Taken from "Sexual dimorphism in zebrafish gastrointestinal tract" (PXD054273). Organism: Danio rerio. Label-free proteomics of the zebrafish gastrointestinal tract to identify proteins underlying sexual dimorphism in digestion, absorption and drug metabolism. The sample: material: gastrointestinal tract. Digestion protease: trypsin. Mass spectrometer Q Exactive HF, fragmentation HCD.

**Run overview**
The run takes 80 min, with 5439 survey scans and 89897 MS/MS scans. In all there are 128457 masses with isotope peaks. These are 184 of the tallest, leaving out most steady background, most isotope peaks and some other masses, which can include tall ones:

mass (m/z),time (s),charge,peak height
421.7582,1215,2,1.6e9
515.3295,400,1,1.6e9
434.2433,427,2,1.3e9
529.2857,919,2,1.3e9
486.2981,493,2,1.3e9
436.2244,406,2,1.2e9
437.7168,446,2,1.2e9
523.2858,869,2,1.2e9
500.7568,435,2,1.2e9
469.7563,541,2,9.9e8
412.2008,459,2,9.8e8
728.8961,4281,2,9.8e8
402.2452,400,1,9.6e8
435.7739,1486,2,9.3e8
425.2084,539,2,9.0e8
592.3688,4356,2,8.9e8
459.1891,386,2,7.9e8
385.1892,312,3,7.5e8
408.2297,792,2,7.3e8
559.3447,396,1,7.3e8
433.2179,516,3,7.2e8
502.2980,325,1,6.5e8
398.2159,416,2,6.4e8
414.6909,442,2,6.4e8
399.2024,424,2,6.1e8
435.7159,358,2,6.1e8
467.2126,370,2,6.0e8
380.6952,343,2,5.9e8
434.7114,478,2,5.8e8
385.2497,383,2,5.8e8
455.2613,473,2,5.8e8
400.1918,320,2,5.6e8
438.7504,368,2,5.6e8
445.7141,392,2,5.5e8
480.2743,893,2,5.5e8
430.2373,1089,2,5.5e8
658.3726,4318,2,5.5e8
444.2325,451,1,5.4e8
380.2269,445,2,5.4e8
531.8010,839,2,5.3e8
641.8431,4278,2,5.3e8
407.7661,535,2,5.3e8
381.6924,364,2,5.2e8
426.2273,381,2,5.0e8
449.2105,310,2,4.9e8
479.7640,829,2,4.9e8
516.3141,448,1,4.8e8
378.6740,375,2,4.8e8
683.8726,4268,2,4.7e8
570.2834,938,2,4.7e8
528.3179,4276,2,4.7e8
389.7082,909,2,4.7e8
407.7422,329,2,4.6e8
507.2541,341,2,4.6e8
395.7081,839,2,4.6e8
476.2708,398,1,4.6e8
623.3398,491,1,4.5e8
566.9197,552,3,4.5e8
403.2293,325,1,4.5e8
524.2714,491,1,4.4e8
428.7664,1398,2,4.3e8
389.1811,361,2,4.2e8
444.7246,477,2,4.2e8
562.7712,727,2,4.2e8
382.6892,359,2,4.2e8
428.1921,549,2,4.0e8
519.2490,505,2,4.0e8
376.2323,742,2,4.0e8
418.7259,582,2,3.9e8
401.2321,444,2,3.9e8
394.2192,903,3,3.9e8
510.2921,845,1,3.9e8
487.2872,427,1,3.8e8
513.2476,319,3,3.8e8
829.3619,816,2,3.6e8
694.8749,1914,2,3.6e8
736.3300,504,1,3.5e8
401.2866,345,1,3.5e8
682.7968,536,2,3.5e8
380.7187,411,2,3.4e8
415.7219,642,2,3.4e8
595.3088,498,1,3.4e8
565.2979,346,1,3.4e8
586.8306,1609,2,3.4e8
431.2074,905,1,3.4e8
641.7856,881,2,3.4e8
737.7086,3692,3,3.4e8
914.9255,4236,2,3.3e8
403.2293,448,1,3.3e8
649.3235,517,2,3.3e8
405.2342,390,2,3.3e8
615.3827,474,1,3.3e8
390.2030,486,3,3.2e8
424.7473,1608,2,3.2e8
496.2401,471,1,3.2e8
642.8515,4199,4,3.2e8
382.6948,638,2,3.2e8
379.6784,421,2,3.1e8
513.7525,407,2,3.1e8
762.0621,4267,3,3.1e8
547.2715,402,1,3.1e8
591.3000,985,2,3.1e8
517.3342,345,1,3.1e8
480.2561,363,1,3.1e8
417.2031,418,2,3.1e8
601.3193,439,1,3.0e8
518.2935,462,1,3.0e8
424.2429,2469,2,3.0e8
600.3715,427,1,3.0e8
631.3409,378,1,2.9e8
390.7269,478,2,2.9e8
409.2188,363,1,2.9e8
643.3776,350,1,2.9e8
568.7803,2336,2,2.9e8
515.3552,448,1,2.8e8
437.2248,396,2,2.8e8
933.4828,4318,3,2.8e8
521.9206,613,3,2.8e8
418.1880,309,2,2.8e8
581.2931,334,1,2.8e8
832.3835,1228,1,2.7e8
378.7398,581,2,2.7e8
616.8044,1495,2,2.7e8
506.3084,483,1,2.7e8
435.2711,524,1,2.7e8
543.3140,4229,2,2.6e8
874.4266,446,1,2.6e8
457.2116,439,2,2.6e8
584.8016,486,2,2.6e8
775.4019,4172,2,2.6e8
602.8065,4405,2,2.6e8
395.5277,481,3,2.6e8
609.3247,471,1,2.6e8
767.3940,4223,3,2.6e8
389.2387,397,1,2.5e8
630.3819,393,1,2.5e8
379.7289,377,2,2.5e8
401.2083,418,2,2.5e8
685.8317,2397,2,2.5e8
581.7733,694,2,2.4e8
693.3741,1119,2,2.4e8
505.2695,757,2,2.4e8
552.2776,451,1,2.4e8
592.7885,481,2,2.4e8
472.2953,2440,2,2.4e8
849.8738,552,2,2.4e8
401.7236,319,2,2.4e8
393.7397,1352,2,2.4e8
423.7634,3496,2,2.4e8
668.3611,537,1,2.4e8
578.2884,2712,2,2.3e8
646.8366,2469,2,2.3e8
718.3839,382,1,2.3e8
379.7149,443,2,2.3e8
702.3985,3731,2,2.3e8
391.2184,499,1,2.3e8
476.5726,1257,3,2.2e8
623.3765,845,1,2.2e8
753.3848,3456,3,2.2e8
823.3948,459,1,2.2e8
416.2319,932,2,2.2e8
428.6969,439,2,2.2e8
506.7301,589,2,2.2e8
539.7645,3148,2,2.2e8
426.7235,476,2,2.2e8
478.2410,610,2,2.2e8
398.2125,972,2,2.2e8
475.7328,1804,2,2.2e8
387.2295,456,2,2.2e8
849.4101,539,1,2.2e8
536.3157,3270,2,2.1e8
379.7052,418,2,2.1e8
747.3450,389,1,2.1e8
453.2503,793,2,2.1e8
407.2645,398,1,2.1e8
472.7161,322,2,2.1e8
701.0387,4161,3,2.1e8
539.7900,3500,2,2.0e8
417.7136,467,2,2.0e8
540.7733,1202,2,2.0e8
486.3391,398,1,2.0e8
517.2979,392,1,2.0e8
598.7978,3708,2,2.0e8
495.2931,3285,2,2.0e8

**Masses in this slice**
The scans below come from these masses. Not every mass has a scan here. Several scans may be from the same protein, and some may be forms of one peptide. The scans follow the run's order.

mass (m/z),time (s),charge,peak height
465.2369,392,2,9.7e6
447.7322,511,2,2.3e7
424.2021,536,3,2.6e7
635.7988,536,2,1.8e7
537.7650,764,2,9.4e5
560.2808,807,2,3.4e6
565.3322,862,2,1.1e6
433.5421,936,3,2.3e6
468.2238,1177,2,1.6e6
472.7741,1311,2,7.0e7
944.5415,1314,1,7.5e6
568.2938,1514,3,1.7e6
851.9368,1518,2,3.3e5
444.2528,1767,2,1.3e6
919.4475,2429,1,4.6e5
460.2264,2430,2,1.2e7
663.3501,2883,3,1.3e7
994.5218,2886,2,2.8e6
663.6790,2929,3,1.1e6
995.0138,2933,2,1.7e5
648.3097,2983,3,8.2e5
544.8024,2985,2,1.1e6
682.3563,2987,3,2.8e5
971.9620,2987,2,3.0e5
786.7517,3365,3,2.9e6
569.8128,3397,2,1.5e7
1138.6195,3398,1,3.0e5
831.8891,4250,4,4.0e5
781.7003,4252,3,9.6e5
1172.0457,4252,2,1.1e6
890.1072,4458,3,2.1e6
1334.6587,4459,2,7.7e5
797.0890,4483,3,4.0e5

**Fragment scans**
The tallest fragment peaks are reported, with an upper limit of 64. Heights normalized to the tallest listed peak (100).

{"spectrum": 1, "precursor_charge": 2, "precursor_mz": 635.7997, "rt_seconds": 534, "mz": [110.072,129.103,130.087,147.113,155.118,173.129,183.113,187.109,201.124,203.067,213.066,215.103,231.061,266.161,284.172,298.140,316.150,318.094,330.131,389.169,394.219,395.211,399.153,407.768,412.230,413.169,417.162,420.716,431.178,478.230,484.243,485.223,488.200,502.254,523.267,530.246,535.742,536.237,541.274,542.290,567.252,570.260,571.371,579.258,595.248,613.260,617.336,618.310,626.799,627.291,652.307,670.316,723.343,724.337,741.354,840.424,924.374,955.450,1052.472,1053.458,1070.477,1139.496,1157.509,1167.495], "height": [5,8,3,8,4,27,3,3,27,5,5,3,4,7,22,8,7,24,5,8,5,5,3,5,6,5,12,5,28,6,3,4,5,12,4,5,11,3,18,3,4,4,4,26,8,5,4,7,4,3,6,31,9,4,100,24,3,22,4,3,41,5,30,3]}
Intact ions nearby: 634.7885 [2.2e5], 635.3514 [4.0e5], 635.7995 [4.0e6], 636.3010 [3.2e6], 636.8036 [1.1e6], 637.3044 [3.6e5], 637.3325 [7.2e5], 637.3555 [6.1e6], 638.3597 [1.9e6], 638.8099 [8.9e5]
Best candidate: LSDDVAEEQHK
Estimated confidence: 0.99
From: NAD(P)H dehydrogenase [quinone] 1 (nqo1, A0A2R8PW65)
Annotation: 147.113 -> y1; 284.172 -> y2; 412.230 -> y3; 541.274 -> y4; 670.316 -> y5; 741.354 -> y6; 840.424 -> y7; 420.716 -> y7(2+); 955.450 -> y8; 478.230 -> y8(2+); 1070.477 -> y9; 535.742 -> y9(2+); 1157.509 -> y10; 579.258 -> y10(2+); 201.124 -> b2; 316.150 -> b3; 431.178 -> b4; 530.246 -> b5; 129.103 -> y1-18; 130.087 -> y1-17; 266.161 -> y2-18; 394.219 -> y3-18; 523.267 -> y4-18; 652.307 -> y5-18; 723.343 -> y6-18; 1052.472 -> y9-18; 1053.458 -> y9-17; 1139.496 -> y10-18; 183.113 -> b2-18; 298.140 -> b3-18; 413.169 -> b4-18; 173.129 -> a2; 502.254 -> a5; 626.799 -> precursor-18(2+); 627.291 -> precursor-17(2+); 187.109 -> int DV-28; 203.067 -> int SD; 215.103 -> int DV; 231.061 -> int DD; 318.094 -> int SDD; 330.131 -> int DDV; 417.162 -> int SDDV; 110.072 -> imm H

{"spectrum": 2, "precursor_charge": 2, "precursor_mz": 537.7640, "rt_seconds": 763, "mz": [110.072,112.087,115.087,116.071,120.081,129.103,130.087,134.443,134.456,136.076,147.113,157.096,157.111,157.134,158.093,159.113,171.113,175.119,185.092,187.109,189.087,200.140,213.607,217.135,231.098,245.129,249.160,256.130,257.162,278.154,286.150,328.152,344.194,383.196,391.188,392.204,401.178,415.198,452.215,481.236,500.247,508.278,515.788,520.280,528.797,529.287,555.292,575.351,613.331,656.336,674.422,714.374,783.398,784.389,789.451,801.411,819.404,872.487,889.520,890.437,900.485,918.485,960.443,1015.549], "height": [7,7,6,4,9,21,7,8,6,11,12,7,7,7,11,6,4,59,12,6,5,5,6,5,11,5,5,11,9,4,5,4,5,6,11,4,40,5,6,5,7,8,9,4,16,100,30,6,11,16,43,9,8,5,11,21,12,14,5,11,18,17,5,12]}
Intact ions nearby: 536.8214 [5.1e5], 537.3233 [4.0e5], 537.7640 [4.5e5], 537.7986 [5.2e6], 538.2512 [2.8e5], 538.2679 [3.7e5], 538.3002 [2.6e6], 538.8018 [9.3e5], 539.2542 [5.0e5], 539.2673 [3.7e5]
Best candidate: SPAYTPPEGR
Estimated confidence: 0.99
From: NAD(P)H dehydrogenase [quinone] 1 (nqo1, A0A2R8PW65)
Annotation: 175.119 -> y1; 555.292 -> y5; 656.336 -> y6; 819.404 -> y7; 890.437 -> y8; 185.092 -> b2; 256.130 -> b3; 157.111 -> y1-18; 158.093 -> y1-17; 401.178 -> b4-18; 157.096 -> a2; 112.087 -> imm R-17; 136.076 -> imm Y

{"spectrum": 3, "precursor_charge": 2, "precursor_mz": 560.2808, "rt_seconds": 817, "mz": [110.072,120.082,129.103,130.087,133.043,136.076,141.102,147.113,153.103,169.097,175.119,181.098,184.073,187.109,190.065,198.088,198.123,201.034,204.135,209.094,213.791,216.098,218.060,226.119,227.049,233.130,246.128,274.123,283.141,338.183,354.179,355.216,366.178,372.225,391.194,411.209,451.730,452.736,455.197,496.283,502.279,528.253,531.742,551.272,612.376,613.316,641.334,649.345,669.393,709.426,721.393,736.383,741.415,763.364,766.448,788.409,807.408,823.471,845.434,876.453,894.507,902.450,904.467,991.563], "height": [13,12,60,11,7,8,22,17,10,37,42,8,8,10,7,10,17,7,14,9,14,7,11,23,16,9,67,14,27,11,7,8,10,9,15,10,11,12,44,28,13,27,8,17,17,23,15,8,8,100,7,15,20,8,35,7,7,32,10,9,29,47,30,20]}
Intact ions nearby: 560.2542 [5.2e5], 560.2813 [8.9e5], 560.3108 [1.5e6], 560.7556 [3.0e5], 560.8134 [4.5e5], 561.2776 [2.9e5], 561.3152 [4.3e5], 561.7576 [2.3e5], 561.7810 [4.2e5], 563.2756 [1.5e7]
Best candidate: QSPASFNAAAR
Estimated confidence: 0.99
From: NAD(P)H dehydrogenase [quinone] 1 (nqo1, A0A2R8PW65)
Annotation: 175.119 -> y1; 502.279 -> y5; 649.345 -> y6; 736.383 -> y7; 807.408 -> y8; 904.467 -> y9; 452.736 -> y9(2+); 216.098 -> b2; 198.088 -> b2-18; 366.178 -> b4-18; 551.272 -> precursor-18(2+); 120.082 -> imm F

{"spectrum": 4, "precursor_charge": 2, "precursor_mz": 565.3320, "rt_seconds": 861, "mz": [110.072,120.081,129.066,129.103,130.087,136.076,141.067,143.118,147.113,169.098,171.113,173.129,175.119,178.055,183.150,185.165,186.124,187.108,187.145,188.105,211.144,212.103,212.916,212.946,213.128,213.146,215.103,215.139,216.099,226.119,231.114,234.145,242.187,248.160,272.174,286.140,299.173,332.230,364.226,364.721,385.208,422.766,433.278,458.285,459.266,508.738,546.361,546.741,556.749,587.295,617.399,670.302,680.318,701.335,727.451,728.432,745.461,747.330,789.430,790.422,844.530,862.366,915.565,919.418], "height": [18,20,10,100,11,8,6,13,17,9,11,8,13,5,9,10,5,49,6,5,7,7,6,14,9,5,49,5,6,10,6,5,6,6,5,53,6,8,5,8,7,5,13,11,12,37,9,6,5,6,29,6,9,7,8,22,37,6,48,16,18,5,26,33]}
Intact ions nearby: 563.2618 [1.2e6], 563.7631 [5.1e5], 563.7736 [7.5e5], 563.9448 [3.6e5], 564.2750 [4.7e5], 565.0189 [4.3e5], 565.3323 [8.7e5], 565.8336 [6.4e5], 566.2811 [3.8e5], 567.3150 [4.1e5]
Best candidate: DVAVQALTK[Carbamidomethyl]K
Estimated confidence: 0.90
From: NAD(P)H dehydrogenase [quinone] 1 (nqo1, A0A2R8PW65)
Annotation: 147.113 -> y1; 332.230 -> y2; 433.278 -> y3; 546.361 -> y4; 617.399 -> y5; 745.461 -> y6; 844.530 -> y7; 422.766 -> y7(2+); 915.565 -> y8; 458.285 -> y8(2+); 215.103 -> b2; 286.140 -> b3; 385.208 -> b4; 129.103 -> y1-18; 130.087 -> y1-17; 727.451 -> y6-18; 728.432 -> y6-17; 364.226 -> y6-18(2+); 364.721 -> y6-17(2+); 187.108 -> a2; 143.118 -> int VA-28; 171.113 -> int VA; 187.145 -> int LT-28; 215.139 -> int LT; 299.173 -> int AVQ

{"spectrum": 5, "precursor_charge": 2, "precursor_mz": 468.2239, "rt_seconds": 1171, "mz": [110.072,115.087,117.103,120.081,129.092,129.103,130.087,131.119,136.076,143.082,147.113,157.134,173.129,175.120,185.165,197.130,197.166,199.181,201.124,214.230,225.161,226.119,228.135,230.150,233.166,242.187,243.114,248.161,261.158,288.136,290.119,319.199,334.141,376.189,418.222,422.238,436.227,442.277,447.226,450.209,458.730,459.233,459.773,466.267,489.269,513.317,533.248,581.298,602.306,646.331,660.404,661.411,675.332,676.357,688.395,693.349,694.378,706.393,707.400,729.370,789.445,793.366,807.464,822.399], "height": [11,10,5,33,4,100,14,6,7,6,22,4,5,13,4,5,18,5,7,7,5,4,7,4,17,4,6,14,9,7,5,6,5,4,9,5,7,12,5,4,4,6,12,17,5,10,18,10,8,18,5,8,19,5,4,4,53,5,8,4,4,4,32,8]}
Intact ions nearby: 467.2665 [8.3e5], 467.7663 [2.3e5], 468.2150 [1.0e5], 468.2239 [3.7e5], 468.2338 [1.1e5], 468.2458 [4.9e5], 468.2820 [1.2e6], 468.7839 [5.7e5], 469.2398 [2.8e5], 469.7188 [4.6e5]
Best candidate: AAM[Oxidation]LDGWR
Estimated confidence: 0.90
From: NAD(P)H dehydrogenase [quinone] 1 (nqo1, A0A2R8PW65)
Annotation: 175.120 -> y1; 418.222 -> y3; 533.248 -> y4; 646.331 -> y5; 793.366 -> y6; 143.082 -> b2; 290.119 -> b3; 729.370 -> y6-64; 226.119 -> b3-64; 115.087 -> a2; 436.227 -> precursor-64(2+)

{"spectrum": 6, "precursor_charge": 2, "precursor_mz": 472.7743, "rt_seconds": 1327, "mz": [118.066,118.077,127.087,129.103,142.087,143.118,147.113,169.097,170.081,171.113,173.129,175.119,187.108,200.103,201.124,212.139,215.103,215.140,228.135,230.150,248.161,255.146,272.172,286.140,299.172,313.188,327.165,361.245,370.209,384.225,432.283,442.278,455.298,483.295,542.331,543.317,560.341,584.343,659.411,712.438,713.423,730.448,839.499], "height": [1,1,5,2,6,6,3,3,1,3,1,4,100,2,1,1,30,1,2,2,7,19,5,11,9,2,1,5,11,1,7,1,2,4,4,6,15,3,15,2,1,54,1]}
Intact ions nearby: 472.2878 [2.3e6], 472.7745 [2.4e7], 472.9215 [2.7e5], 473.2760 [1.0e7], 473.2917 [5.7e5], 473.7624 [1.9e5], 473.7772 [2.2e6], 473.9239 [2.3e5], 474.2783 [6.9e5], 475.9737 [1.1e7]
Relative to scan 4, this peptide measures about 185.12 Da lighter. Recurring here: that scan's b2, b3 and y1. Shifted by that mass: that scan's y3 to 248.161 (y2 here), y4 to 361.245 (y3 here), y5 to 432.283 (y4 here), y6 to 560.341 (y5 here), y7 to 659.411 (y6 here).
Best candidate: DVAVQALTK
Estimated confidence: 0.99
From: NAD(P)H dehydrogenase [quinone] 1 (nqo1, A0A2R8PW65)
Annotation: 147.113 -> y1; 248.161 -> y2; 361.245 -> y3; 432.283 -> y4; 560.341 -> y5; 659.411 -> y6; 730.448 -> y7; 215.103 -> b2; 286.140 -> b3; 129.103 -> y1-18; 230.150 -> y2-18; 542.331 -> y5-18; 543.317 -> y5-17; 712.438 -> y7-18; 713.423 -> y7-17; 187.108 -> a2; 143.118 -> int VA-28; 171.113 -> int VA; 200.103 -> int QA; 215.140 -> int LT; 228.135 -> int VQ; 299.172 -> int AVQ; 313.188 -> int QAL; 370.209 -> int AVQA

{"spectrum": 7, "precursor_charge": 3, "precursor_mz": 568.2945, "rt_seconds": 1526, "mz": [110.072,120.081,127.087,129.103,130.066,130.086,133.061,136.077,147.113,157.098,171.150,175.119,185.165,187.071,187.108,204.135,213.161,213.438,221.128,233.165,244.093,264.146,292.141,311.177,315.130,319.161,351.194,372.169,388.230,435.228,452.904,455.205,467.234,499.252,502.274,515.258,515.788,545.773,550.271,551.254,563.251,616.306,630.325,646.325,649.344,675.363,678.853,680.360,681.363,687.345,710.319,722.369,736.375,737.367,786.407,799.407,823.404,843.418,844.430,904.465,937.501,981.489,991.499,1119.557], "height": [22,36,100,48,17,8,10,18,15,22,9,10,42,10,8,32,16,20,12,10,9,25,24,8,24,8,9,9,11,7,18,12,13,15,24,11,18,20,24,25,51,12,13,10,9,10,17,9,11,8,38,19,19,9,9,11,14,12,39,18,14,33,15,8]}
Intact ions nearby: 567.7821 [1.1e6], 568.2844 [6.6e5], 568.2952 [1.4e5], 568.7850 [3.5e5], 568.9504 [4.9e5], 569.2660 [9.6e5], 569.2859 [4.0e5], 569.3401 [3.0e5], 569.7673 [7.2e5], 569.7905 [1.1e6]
Compared with scan 3, this peptide measures about 583.31 Da heavier. The peaks in common include that scan's y1, y5, y6, y7 and y9. Moved by the same mass: scan 3's b2 to 799.407 (b7 here).
Best candidate: IVYAHQSPASFNAAAR
Estimated confidence: 0.98
From: NAD(P)H dehydrogenase [quinone] 1 (nqo1, A0A2R8PW65)
Annotation: 175.119 -> y1; 388.230 -> y4; 502.274 -> y5; 649.344 -> y6; 736.375 -> y7; 904.465 -> y9; 991.499 -> y10; 1119.557 -> y11; 213.161 -> b2; 799.407 -> b7; 185.165 -> a2; 372.169 -> int YAH; 110.072 -> imm H; 120.081 -> imm F; 136.077 -> imm Y

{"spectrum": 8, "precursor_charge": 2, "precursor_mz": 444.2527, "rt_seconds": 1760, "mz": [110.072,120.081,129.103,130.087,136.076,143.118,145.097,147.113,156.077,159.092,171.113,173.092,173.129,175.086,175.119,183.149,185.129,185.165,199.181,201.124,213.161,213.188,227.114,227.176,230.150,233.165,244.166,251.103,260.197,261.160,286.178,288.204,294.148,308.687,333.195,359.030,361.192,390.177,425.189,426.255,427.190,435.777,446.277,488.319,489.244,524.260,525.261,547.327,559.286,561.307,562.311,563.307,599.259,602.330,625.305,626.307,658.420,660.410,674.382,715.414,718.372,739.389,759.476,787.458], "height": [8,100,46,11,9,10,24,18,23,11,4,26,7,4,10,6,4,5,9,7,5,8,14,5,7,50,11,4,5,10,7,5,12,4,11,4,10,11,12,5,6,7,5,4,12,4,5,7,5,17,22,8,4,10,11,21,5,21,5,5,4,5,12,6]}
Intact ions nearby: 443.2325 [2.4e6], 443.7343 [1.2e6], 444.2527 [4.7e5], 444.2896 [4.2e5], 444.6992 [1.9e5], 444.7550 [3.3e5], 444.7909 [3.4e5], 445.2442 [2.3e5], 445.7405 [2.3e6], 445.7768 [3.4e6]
Best candidate: TALIVYAH
Estimated confidence: 0.99
From: NAD(P)H dehydrogenase [quinone] 1 (nqo1, A0A2R8PW65)
Annotation: 156.077 -> y1; 227.114 -> y2; 390.177 -> y3; 489.244 -> y4; 602.330 -> y5; 715.414 -> y6; 173.092 -> b2; 286.178 -> b3; 145.097 -> a2; 110.072 -> imm H; 136.076 -> imm Y

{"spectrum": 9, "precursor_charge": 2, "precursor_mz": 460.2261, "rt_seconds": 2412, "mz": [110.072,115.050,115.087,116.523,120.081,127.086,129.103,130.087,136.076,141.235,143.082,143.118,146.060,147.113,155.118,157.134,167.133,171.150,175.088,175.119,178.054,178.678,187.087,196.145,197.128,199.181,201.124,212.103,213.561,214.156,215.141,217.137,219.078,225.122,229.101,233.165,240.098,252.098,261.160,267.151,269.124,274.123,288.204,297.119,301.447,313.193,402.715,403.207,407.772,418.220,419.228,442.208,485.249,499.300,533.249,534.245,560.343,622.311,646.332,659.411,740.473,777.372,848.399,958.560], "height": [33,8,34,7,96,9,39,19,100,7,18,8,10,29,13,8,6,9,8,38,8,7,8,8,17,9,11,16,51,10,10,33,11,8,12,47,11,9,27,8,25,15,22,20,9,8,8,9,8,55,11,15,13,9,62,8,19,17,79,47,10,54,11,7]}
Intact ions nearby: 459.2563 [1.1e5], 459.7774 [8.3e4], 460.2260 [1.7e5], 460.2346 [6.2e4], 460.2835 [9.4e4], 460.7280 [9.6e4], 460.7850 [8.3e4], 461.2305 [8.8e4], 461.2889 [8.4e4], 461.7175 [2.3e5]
Compared with scan 5, the neutral mass is about 16.00 Da lighter. Recurring here: scan 5's b2, y1, y3, y4 and y5. Moved by the same mass: scan 5's b3 to 274.123, y6 to 777.372.
Best candidate: AAMLDGWR
Estimated confidence: 0.99
From: NAD(P)H dehydrogenase [quinone] 1 (nqo1, A0A2R8PW65)
Annotation: 175.119 -> y1; 418.220 -> y3; 533.249 -> y4; 646.332 -> y5; 777.372 -> y6; 143.082 -> b2; 274.123 -> b3; 115.087 -> a2

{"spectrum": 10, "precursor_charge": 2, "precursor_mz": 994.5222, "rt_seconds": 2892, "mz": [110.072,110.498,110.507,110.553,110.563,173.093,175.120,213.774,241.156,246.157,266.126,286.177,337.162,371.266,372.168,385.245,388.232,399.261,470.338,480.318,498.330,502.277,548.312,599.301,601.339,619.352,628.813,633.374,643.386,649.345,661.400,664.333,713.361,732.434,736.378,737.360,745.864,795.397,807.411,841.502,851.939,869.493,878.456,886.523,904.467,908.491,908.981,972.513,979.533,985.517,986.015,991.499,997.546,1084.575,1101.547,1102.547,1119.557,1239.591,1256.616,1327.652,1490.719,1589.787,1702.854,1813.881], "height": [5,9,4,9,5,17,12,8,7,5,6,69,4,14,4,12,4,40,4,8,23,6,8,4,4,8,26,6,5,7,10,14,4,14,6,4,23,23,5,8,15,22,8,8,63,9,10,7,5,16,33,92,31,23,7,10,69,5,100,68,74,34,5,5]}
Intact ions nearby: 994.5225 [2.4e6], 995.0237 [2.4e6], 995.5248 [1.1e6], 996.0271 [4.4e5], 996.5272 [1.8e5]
Relative to scan 7, the neutral mass is about 285.17 Da heavier. Recurring here: that scan's y1, y4, y5, y6, y7, y9, y10 and y11. Shifted by that mass: that scan's b2 to 498.330 (b5 here), b7 to 1084.575 (b10 here).
Best candidate: TALIVYAHQSPASFNAAAR
Estimated confidence: 0.99
From: NAD(P)H dehydrogenase [quinone] 1 (nqo1, A0A2R8PW65)
Annotation: 175.120 -> y1; 246.157 -> y2; 388.232 -> y4; 502.277 -> y5; 649.345 -> y6; 736.378 -> y7; 807.411 -> y8; 904.467 -> y9; 991.499 -> y10; 1119.557 -> y11; 1256.616 -> y12; 628.813 -> y12(2+); 1327.652 -> y13; 664.333 -> y13(2+); 1490.719 -> y14; 745.864 -> y14(2+); 1589.787 -> y15; 795.397 -> y15(2+); 1702.854 -> y16; 851.939 -> y16(2+); 908.491 -> y17(2+); 173.093 -> b2; 286.177 -> b3; 399.261 -> b4; 498.330 -> b5; 661.400 -> b6; 732.434 -> b7; 869.493 -> b8; 997.546 -> b9; 1084.575 -> b10; 1101.547 -> y11-18; 1239.591 -> y12-17; 480.318 -> b5-18; 643.386 -> b6-18; 979.533 -> b9-18; 371.266 -> a4; 470.338 -> a5; 841.502 -> a8; 985.517 -> precursor-18(2+); 986.015 -> precursor-17(2+); 266.126 -> int HQ; 337.162 -> int AHQ; 372.168 -> int YAH; 110.072 -> imm H

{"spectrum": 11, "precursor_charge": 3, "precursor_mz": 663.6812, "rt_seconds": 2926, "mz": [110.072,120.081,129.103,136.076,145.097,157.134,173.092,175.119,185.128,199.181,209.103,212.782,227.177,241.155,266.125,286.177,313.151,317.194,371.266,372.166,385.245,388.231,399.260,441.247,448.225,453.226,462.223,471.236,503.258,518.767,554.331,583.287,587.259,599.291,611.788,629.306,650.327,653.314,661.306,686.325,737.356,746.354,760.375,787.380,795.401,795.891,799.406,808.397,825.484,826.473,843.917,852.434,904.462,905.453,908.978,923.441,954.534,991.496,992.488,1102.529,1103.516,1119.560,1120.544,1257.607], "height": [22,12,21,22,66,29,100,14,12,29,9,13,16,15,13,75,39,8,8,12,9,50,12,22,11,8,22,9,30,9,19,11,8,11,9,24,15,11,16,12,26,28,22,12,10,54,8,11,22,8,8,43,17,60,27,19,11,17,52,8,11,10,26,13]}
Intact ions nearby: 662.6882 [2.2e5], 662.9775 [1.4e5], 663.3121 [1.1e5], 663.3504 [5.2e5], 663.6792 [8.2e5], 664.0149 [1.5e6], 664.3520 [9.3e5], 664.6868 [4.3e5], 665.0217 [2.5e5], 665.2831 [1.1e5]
Relative to scan 10, this peptide measures about 0.99 Da heavier. The peaks in common include scan 10's b2, b3, b4, y1 and y4. Shifted by that mass: scan 10's y5 to 503.258, y6 to 650.327, y7 to 737.356, y8 to 808.397, y9 to 905.453.
Best candidate: TALIVYAHQSPASFN[Deamidated]AAAR
Estimated confidence: 0.99
From: NAD(P)H dehydrogenase [quinone] 1 (nqo1, A0A2R8PW65)
Annotation: 175.119 -> y1; 317.194 -> y3; 388.231 -> y4; 503.258 -> y5; 650.327 -> y6; 737.356 -> y7; 808.397 -> y8; 905.453 -> y9; 453.226 -> y9(2+); 992.488 -> y10; 1120.544 -> y11; 1257.607 -> y12; 629.306 -> y12(2+); 746.354 -> y14(2+); 795.891 -> y15(2+); 852.434 -> y16(2+); 908.978 -> y17(2+); 173.092 -> b2; 286.177 -> b3; 399.260 -> b4; 1102.529 -> y11-18; 1103.516 -> y11-17; 787.380 -> y15-17(2+); 843.917 -> y16-17(2+); 145.097 -> a2; 371.266 -> a4; 157.134 -> int AL-28; 185.128 -> int AL; 199.181 -> int LI-28; 209.103 -> int AH; 227.177 -> int LI; 266.125 -> int HQ; 313.151 -> int QSP; 372.166 -> int YAH; 471.236 -> int VYAH; 110.072 -> imm H; 120.081 -> imm F; 136.076 -> imm Y

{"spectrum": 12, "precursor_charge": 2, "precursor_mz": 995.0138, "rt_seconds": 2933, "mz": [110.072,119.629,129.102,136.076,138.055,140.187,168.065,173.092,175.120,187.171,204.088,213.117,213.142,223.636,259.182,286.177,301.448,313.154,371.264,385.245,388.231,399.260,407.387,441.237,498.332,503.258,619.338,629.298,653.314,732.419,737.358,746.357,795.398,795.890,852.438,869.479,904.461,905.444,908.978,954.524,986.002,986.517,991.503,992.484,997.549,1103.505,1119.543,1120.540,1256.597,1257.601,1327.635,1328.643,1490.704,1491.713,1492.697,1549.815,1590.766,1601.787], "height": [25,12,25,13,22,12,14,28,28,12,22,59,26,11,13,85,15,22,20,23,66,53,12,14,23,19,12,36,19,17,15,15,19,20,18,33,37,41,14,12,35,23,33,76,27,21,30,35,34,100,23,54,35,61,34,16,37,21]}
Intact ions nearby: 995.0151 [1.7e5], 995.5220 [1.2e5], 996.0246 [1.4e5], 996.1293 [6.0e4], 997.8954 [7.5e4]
The same neutral mass as scan 11, at another charge and at about the same time. The peaks in common include that scan's y10, y11, y12, y12(2+), y14(2+), y15(2+), y16(2+) and y17(2+).
Best candidate: TALIVYAHQSPASFN[Deamidated]AAAR
Estimated confidence: 0.99
From: NAD(P)H dehydrogenase [quinone] 1 (nqo1, A0A2R8PW65)
Annotation: 175.120 -> y1; 388.231 -> y4; 503.258 -> y5; 737.358 -> y7; 905.444 -> y9; 992.484 -> y10; 1120.540 -> y11; 1257.601 -> y12; 629.298 -> y12(2+); 1328.643 -> y13; 1491.713 -> y14; 746.357 -> y14(2+); 1590.766 -> y15; 795.890 -> y15(2+); 852.438 -> y16(2+); 908.978 -> y17(2+); 173.092 -> b2; 286.177 -> b3; 399.260 -> b4; 498.332 -> b5; 732.419 -> b7; 869.479 -> b8; 997.549 -> b9; 1601.787 -> b15; 1103.505 -> y11-17; 371.264 -> a4; 986.002 -> precursor-18(2+); 986.517 -> precursor-17(2+); 313.154 -> int QSP; 110.072 -> imm H; 136.076 -> imm Y

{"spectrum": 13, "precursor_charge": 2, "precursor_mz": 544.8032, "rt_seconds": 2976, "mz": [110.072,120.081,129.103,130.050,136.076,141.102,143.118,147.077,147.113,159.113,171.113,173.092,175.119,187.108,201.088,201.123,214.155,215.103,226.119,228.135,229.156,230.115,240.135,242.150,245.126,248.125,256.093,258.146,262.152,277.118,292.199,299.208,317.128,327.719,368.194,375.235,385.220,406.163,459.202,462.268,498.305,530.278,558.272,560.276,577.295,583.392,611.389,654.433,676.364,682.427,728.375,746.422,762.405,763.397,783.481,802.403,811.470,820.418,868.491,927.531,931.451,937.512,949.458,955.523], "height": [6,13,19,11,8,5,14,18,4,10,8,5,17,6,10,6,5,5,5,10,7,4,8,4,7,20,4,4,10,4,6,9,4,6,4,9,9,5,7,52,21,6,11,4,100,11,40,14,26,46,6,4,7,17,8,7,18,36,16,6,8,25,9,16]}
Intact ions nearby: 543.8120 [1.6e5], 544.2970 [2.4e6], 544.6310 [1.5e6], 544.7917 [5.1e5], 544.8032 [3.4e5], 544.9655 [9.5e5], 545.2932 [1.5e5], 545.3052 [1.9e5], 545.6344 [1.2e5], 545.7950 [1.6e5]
Best candidate: LGGVFEEKPL
Estimated confidence: 0.40
From: NAD(P)H dehydrogenase [quinone] 1 (nqo1, A0A2R8PW65), if the peptide is right
Annotation: 229.156 -> y2; 762.405 -> y6; 171.113 -> b2; 228.135 -> b3; 143.118 -> a2; 120.081 -> imm F

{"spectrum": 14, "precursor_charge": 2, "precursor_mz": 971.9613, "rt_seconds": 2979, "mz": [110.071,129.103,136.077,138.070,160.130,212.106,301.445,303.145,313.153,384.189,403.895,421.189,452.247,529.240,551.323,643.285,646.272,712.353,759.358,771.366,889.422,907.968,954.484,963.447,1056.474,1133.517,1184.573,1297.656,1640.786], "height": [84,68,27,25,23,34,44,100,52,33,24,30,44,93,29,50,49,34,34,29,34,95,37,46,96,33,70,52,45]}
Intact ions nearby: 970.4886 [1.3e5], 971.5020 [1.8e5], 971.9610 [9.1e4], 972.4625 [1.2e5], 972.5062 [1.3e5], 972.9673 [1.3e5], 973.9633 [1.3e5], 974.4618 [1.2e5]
Best candidate: ASATAEDIKGDLQNPEHF
Estimated confidence: 0.90
From: NAD(P)H dehydrogenase [quinone] 1 (nqo1, A0A2R8PW65)
Annotation: 303.145 -> y2; 529.240 -> y4; 643.285 -> y5; 1056.474 -> y9; 1184.573 -> y10; 1297.656 -> y11; 771.366 -> y13(2+); 646.272 -> b7; 759.358 -> b8; 1640.786 -> b16; 889.422 -> b17(2+); 212.106 -> b3-18; 313.153 -> b4-18; 384.189 -> b5-18; 963.447 -> precursor-17(2+); 110.071 -> imm H

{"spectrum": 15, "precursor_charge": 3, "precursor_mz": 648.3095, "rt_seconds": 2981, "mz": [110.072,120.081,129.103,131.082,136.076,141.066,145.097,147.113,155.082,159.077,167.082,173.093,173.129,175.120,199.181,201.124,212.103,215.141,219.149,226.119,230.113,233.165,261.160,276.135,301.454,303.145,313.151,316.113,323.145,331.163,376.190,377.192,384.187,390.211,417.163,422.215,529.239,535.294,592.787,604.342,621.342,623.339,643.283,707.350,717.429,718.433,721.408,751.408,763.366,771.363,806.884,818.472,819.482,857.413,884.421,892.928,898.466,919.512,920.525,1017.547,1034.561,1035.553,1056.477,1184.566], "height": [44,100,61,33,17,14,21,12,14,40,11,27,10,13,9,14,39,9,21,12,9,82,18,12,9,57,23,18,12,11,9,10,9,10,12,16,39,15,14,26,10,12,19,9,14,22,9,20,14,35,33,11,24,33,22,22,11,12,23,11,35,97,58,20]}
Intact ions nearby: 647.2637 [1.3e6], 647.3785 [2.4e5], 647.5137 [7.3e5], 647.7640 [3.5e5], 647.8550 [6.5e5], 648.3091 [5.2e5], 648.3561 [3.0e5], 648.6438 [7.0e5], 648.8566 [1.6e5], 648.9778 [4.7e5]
The same neutral mass as scan 14, at another charge and at about the same time. Recurring here: scan 14's y2, y4, y5, y9, y10 and y13(2+).
Best candidate: ASATAEDIKGDLQNPEHF
Estimated confidence: 0.99
From: NAD(P)H dehydrogenase [quinone] 1 (nqo1, A0A2R8PW65)
Annotation: 303.145 -> y2; 529.239 -> y4; 643.283 -> y5; 884.421 -> y7; 1056.477 -> y9; 1184.566 -> y10; 592.787 -> y10(2+); 771.363 -> y13(2+); 806.884 -> y14(2+); 857.413 -> y15(2+); 892.928 -> y16(2+); 159.077 -> b2; 230.113 -> b3; 331.163 -> b4; 141.066 -> b2-18; 212.103 -> b3-18; 313.151 -> b4-18; 384.187 -> b5-18; 131.082 -> a2; 145.097 -> int AT-28; 155.082 -> int AT-18; 173.093 -> int AT; 316.113 -> int AED; 417.163 -> int TAED; 110.072 -> imm H; 120.081 -> imm F

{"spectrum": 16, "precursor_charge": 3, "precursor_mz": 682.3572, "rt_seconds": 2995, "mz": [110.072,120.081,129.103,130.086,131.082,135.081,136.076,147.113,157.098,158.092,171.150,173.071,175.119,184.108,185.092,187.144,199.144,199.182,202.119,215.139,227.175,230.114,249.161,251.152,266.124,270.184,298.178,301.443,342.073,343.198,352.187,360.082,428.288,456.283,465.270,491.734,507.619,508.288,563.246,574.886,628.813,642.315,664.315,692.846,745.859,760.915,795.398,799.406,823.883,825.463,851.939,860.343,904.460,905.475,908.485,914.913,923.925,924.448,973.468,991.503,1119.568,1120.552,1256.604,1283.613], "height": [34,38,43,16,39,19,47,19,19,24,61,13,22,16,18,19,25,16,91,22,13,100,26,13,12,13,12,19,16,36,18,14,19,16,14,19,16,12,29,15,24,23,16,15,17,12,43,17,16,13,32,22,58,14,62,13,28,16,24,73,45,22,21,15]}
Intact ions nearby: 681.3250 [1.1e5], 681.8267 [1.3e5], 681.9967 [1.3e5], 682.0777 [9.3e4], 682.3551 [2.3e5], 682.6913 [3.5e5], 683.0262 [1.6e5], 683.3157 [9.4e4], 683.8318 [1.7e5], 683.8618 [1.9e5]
Best candidate: [Carbamidomethyl]-TALIVYAHQSPASFNAAAR
Estimated confidence: 0.45
From: NAD(P)H dehydrogenase [quinone] 1 (nqo1, A0A2R8PW65), if the peptide is right
Annotation: 175.119 -> y1; 904.460 -> y9; 991.503 -> y10; 1119.568 -> y11; 1256.604 -> y12; 628.813 -> y12(2+); 745.859 -> y14(2+); 795.398 -> y15(2+); 851.939 -> y16(2+); 908.485 -> y17(2+); 230.114 -> b2; 343.198 -> b3; 456.283 -> b4; 158.092 -> y1-17; 131.082 -> a1; 202.119 -> a2; 428.288 -> a4; 157.098 -> int SP-28; 185.092 -> int SP; 199.182 -> int LI-28; 227.175 -> int LI; 266.124 -> int HQ; 110.072 -> imm H; 120.081 -> imm F; 136.076 -> imm Y

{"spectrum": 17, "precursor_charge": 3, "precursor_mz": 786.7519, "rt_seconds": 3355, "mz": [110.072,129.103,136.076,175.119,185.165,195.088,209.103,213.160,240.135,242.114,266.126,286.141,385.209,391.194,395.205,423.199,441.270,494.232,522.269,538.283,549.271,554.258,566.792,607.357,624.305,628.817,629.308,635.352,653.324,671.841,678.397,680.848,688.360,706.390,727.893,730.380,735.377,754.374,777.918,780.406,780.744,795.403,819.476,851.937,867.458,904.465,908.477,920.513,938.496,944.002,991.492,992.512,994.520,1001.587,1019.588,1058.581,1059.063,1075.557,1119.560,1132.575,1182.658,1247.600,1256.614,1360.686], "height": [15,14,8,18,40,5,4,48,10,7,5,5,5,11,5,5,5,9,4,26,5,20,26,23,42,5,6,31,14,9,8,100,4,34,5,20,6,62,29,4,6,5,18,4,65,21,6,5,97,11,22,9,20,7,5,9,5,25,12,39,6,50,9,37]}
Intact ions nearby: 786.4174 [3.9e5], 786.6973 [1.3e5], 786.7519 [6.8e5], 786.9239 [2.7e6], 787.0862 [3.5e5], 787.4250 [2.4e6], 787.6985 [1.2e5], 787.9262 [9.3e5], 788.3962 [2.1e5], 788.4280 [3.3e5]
Against scan 10, this peptide measures about 370.20 Da heavier. The peaks in common include that scan's y9, y10, y11, y12, y12(2+), y15(2+), y16(2+) and y17(2+).
Best candidate: [Carbamyl]-AQKTALIVYAHQSPASFNAAAR
Estimated confidence: 0.60
Lower-ranked matches: AQK[Carbamyl]TALIVYAHQSPASFNAAAR - 0.05
From: NAD(P)H dehydrogenase [quinone] 1 (nqo1, A0A2R8PW65), if the peptide is right
Annotation (first sequence): 175.119 -> y1; 904.465 -> y9; 991.492 -> y10; 1119.560 -> y11; 1256.614 -> y12; 628.817 -> y12(2+); 795.403 -> y15(2+); 851.937 -> y16(2+); 908.477 -> y17(2+); 944.002 -> y18(2+); 994.520 -> y19(2+); 1058.581 -> y20(2+); 727.893 -> b13(2+); 395.205 -> y8-18(2+); 780.744 -> precursor-18(3+); 110.072 -> imm H; 136.076 -> imm Y

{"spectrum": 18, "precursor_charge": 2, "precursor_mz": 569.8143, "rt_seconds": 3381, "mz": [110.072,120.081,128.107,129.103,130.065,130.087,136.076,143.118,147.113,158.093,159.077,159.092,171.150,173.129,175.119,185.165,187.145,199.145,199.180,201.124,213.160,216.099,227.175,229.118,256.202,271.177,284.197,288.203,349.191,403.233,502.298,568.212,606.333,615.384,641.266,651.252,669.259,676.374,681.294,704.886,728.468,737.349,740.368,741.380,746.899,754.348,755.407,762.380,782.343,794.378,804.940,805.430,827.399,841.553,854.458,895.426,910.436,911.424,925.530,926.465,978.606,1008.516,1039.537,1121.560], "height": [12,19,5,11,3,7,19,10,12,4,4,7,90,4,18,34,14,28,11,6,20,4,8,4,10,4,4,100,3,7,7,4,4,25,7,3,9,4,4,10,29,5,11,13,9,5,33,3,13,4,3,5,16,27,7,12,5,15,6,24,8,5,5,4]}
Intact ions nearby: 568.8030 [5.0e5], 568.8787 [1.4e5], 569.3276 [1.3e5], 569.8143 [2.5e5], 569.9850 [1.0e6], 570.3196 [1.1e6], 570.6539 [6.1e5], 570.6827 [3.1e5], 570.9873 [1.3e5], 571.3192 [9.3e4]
Best candidate: VLVSDLYAMK
Estimated confidence: 0.99
From: NAD(P)H dehydrogenase [quinone] 1 (nqo1, A0A2R8PW65)
Annotation: 147.113 -> y1; 349.191 -> y3; 740.368 -> y6; 827.399 -> y7; 926.465 -> y8; 213.160 -> b2; 129.103 -> y1-18; 130.087 -> y1-17; 185.165 -> a2; 136.076 -> imm Y
Probably mixed in: VVTGGSDNHLILVDLR, charge 3, m/z 569.98; its peaks: 175.119 -> y1; 199.145 -> b2; 288.203 -> y2; 403.233 -> y3; 502.298 -> y4; 615.384 -> y5; 728.468 -> y6; 841.553 -> y7; 978.606 -> y8

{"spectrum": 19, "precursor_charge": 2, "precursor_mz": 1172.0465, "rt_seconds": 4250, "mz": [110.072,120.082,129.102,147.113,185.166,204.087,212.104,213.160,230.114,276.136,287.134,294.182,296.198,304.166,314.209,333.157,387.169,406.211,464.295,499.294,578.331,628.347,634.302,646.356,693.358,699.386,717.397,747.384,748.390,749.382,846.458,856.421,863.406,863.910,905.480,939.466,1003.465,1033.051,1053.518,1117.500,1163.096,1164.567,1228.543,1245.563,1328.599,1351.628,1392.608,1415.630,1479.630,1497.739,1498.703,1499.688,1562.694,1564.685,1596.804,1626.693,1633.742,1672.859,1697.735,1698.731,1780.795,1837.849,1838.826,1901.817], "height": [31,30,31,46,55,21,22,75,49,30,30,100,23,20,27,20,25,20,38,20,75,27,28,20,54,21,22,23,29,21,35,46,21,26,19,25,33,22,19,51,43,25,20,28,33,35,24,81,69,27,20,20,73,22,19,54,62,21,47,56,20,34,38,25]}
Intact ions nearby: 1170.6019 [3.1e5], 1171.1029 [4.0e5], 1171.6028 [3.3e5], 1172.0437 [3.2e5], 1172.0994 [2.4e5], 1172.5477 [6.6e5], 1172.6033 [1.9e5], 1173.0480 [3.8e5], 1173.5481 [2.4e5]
Best candidate: VLTQGFAFSM[Oxidation]QNM[Oxidation]YDNGIFK
Estimated confidence: 0.99
From: NAD(P)H dehydrogenase [quinone] 1 (nqo1, A0A2R8PW65)
Annotation: 147.113 -> y1; 294.182 -> y2; 578.331 -> y5; 693.358 -> y6; 856.421 -> y7; 1003.465 -> y8; 1117.500 -> y9; 1245.563 -> y10; 1392.608 -> y11; 1479.630 -> y12; 1626.693 -> y13; 1697.735 -> y14; 1901.817 -> y16; 213.160 -> b2; 314.209 -> b3; 499.294 -> b5; 646.356 -> b6; 717.397 -> b7; 129.102 -> y1-18; 939.466 -> y8-64; 1228.543 -> y10-17; 1328.599 -> y11-64; 1415.630 -> y12-64; 1562.694 -> y13-64; 1633.742 -> y14-64; 1780.795 -> y15-64; 296.198 -> b3-18; 628.347 -> b6-18; 699.386 -> b7-18; 846.458 -> b8-18; 185.166 -> a2; 212.104 -> int TQ-18; 230.114 -> int TQ; 276.136 -> int GFA; 287.134 -> int TQG; 333.157 -> int QGF; 120.082 -> imm F; 1698.731 -> y14 iso1

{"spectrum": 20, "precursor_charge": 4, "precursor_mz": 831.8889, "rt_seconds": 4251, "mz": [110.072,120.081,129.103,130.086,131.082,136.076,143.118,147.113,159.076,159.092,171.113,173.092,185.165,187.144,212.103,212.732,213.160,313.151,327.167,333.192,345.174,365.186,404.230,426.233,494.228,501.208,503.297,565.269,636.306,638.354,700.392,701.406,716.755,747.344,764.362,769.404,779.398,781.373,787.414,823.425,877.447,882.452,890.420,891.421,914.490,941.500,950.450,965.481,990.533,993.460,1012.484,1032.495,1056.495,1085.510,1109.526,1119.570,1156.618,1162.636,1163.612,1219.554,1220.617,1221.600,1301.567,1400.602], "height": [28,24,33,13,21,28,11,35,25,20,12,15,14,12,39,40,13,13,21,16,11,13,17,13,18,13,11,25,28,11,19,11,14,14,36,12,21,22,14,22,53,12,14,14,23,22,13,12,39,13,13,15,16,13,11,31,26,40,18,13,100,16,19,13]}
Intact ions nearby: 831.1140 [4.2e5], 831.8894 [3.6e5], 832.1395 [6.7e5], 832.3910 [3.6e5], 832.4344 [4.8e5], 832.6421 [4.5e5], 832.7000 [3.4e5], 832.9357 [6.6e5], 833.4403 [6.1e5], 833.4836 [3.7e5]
Best candidate: ASATAEDIKGDLQNPEHFVYNNEM[Oxidation]MVAWK
Estimated confidence: 0.45
Lower-ranked matches: ASATAEDIKGDLQNPEHFVYNNEMM[Oxidation]VAWK - 0.45
From: NAD(P)H dehydrogenase [quinone] 1 (nqo1, A0A2R8PW65)
Annotation (first sequence): 147.113 -> y1; 333.192 -> y2; 404.230 -> y3; 503.297 -> y4; 781.373 -> y6; 1301.567 -> y10; 1219.554 -> y20(2+); 159.076 -> b2; 1012.484 -> b19(2+); 129.103 -> y1-18; 130.086 -> y1-17; 212.103 -> b3-18; 313.151 -> b4-18; 1085.510 -> b20-17(2+); 131.082 -> a2; 110.072 -> imm H; 120.081 -> imm F; 136.076 -> imm Y; 159.092 -> imm W
Probably mixed in: VASSVTELIQAAEAM[Oxidation]K, charge 2, m/z 832.43; its peaks: 171.113 -> b2; 345.174 -> b4; 365.186 -> y3; 494.228 -> y4; 565.269 -> y5; 636.306 -> y6; 764.362 -> y7; 877.447 -> y8; 990.533 -> y9; 1119.570 -> y10; 1220.617 -> y11

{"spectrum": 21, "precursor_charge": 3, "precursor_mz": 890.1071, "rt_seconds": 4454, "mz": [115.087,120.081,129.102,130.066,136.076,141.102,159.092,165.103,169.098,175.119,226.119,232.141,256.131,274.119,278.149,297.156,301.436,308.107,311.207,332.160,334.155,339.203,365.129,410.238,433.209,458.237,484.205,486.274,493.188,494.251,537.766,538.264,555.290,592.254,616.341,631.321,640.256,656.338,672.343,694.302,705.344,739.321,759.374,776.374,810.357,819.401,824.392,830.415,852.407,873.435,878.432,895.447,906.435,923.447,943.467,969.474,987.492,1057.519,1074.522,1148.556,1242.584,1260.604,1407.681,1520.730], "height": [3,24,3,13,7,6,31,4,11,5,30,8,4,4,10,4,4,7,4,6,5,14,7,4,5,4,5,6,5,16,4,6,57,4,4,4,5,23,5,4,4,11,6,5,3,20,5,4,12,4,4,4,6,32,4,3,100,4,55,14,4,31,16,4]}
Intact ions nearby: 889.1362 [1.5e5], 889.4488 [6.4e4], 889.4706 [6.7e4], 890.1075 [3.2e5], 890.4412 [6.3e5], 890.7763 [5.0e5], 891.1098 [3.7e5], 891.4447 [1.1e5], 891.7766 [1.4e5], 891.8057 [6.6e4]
Compared with scan 2, the neutral mass is about 1593.79 Da heavier. Recurring here: that scan's y1, y5, y6 and y7.
Best candidate: FC[Carbamidomethyl]GFQVLAPQIFWSPAYTPPEGR
Estimated confidence: 0.99
From: NAD(P)H dehydrogenase [quinone] 1 (nqo1, A0A2R8PW65)
Annotation: 175.119 -> y1; 232.141 -> y2; 458.237 -> y4; 555.290 -> y5; 278.149 -> y5(2+); 656.338 -> y6; 819.401 -> y7; 987.492 -> y9; 494.251 -> y9(2+); 1074.522 -> y10; 537.766 -> y10(2+); 1260.604 -> y11; 1407.681 -> y12; 873.435 -> y15(2+); 308.107 -> b2; 365.129 -> b3; 640.256 -> b5; 739.321 -> b6; 852.407 -> b7; 923.447 -> b8; 1148.556 -> b10; 538.264 -> y5-17; 969.474 -> y9-18; 1242.584 -> y11-18; 895.447 -> a8; 141.102 -> int AP-28; 169.098 -> int AP; 226.119 -> int PQ; 256.131 -> int SPA; 274.119 -> int WS; 297.156 -> int APQ; 332.160 -> int PAY; 334.155 -> int FW; 339.203 -> int PQI; 410.238 -> int LAPQ; 433.209 -> int PAYT; 486.274 -> int PQIF; 493.188 -> int C[Carbamidomethyl]GFQ; 120.081 -> imm F; 136.076 -> imm Y; 159.092 -> imm W

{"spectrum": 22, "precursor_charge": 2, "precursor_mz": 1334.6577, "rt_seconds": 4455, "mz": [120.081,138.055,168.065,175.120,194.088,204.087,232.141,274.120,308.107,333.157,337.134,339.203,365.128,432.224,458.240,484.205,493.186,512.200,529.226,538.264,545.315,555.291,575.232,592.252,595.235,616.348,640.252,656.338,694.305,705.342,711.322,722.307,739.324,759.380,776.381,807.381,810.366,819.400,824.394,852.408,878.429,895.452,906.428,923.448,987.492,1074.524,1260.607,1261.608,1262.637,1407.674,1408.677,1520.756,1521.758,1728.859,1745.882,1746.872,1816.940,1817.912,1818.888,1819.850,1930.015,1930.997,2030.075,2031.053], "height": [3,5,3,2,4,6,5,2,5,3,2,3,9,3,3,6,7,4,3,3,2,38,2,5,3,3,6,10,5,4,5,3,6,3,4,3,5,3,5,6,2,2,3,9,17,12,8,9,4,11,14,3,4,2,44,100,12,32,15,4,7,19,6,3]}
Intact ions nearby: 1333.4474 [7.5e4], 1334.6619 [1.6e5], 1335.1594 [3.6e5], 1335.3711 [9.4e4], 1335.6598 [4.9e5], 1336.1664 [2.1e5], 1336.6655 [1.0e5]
Same neutral mass as scan 21, at another charge and at about the same time. Recurring here: scan 21's y4, y5, y6, y7, y9, y10, y11 and y12.
Best candidate: FC[Carbamidomethyl]GFQVLAPQIFWSPAYTPPEGR
Estimated confidence: 0.99
From: NAD(P)H dehydrogenase [quinone] 1 (nqo1, A0A2R8PW65)
Annotation: 175.120 -> y1; 232.141 -> y2; 458.240 -> y4; 555.291 -> y5; 656.338 -> y6; 819.400 -> y7; 987.492 -> y9; 1074.524 -> y10; 1260.607 -> y11; 1407.674 -> y12; 1520.756 -> y13; 1745.882 -> y15; 308.107 -> b2; 365.128 -> b3; 512.200 -> b4; 640.252 -> b5; 739.324 -> b6; 852.408 -> b7; 923.448 -> b8; 538.264 -> y5-17; 1728.859 -> y15-17; 722.307 -> b6-17; 906.428 -> b8-17; 337.134 -> a3; 484.205 -> a4; 895.452 -> a8; 274.120 -> int WS; 333.157 -> int GFQ; 339.203 -> int PQI; 432.224 -> int GFQV; 493.186 -> int C[Carbamidomethyl]GFQ; 759.380 -> int PQIFWS; 120.081 -> imm F; 1261.608 -> y11 iso1; 1408.677 -> y12 iso1; 1521.758 -> y13 iso1

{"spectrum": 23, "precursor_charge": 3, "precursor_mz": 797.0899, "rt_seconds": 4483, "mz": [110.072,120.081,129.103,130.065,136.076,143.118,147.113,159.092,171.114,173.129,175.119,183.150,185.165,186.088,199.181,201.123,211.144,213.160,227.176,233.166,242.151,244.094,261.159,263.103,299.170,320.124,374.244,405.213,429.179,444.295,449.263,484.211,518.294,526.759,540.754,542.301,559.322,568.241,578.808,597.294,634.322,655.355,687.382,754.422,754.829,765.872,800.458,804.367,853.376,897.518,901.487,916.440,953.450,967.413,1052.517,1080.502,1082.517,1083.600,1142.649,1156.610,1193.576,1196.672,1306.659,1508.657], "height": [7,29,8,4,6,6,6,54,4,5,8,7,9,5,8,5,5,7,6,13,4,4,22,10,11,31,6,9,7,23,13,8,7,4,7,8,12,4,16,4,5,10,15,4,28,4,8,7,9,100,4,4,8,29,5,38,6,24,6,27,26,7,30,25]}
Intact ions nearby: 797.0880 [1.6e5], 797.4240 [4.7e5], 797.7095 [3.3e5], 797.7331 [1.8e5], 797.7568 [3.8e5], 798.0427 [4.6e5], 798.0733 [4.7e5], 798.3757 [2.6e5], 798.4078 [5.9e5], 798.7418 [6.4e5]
Best candidate: DDSLHGDINILLWPLQN[Deamidated]GVLR
Estimated confidence: 0.99
From: NAD(P)H dehydrogenase [quinone] 1 (nqo1, A0A2R8PW65)
Annotation: 175.119 -> y1; 444.295 -> y4; 559.322 -> y5; 687.382 -> y6; 800.458 -> y7; 897.518 -> y8; 449.263 -> y8(2+); 1083.600 -> y9; 542.301 -> y9(2+); 1196.672 -> y10; 568.241 -> b5; 853.376 -> b8; 967.413 -> b9; 484.211 -> b9(2+); 1080.502 -> b10; 540.754 -> b10(2+); 1193.576 -> b11; 597.294 -> b11(2+); 1306.659 -> b12; 173.129 -> int SL-28; 183.150 -> int PL-28; 185.165 -> int VL-28; 199.181 -> int IL-28; 201.123 -> int SL; 211.144 -> int PL; 213.160 -> int VL; 227.176 -> int IL; 242.151 -> int LQ; 244.094 -> int QN[Deamidated]; 110.072 -> imm H; 159.092 -> imm W

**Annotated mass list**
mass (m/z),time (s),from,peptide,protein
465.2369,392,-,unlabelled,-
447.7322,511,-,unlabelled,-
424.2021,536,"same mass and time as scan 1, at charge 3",LSDDVAEEQHK,nqo1
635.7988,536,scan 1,LSDDVAEEQHK,nqo1
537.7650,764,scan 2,SPAYTPPEGR,nqo1
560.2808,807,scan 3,QSPASFNAAAR,nqo1
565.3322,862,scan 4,DVAVQALTK[Carbamidomethyl]K,nqo1
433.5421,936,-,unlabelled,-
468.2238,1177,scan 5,AAM[Oxidation]LDGWR,nqo1
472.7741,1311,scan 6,DVAVQALTK,nqo1
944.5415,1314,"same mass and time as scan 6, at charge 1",DVAVQALTK,nqo1
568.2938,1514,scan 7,IVYAHQSPASFNAAAR,nqo1
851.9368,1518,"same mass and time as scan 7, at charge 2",IVYAHQSPASFNAAAR,nqo1
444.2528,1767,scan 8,TALIVYAH,nqo1
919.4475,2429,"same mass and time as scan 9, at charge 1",AAMLDGWR,nqo1
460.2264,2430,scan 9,AAMLDGWR,nqo1
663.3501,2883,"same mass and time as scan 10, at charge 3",TALIVYAHQSPASFNAAAR,nqo1
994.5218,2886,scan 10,TALIVYAHQSPASFNAAAR,nqo1
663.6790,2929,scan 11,TALIVYAHQSPASFN[Deamidated]AAAR,nqo1
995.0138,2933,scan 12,TALIVYAHQSPASFN[Deamidated]AAAR,nqo1
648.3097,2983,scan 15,ASATAEDIKGDLQNPEHF,nqo1
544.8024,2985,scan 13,LGGVFEEKPL (only a guess),"nqo1, if the peptide is right"
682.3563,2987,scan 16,[Carbamidomethyl]-TALIVYAHQSPASFNAAAR (only a guess),"nqo1, if the peptide is right"
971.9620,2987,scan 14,ASATAEDIKGDLQNPEHF,nqo1
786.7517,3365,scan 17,[Carbamyl]-AQKTALIVYAHQSPASFNAAAR (uncertain),"nqo1, if the peptide is right"
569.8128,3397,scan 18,VLVSDLYAMK,nqo1
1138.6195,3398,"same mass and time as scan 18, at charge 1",VLVSDLYAMK,nqo1
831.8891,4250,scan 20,ASATAEDIKGDLQNPEHFVYNNEM[Oxidation]MVAWK (site uncertain),nqo1
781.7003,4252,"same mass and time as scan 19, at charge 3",VLTQGFAFSM[Oxidation]QNM[Oxidation]YDNGIFK,nqo1
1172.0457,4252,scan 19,VLTQGFAFSM[Oxidation]QNM[Oxidation]YDNGIFK,nqo1
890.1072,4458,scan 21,FC[Carbamidomethyl]GFQVLAPQIFWSPAYTPPEGR,nqo1
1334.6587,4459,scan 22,FC[Carbamidomethyl]GFQVLAPQIFWSPAYTPPEGR,nqo1
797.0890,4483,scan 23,DDSLHGDINILLWPLQN[Deamidated]GVLR,nqo1

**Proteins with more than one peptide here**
- Scans 1, 2, 3, 4, 5, 6, 7, 8, 9, 10, 11, 12, 14, 15, 18, 19, 20, 21, 22 and 23: 15 peptides of NAD(P)H dehydrogenase [quinone] 1 (nqo1, A0A2R8PW65). These scans cover residues 5-33, 37-46, 49-77, 81-91, 134-153 and 172-223 of its 289 residues. Scans 13, 16 and 17 may belong here too.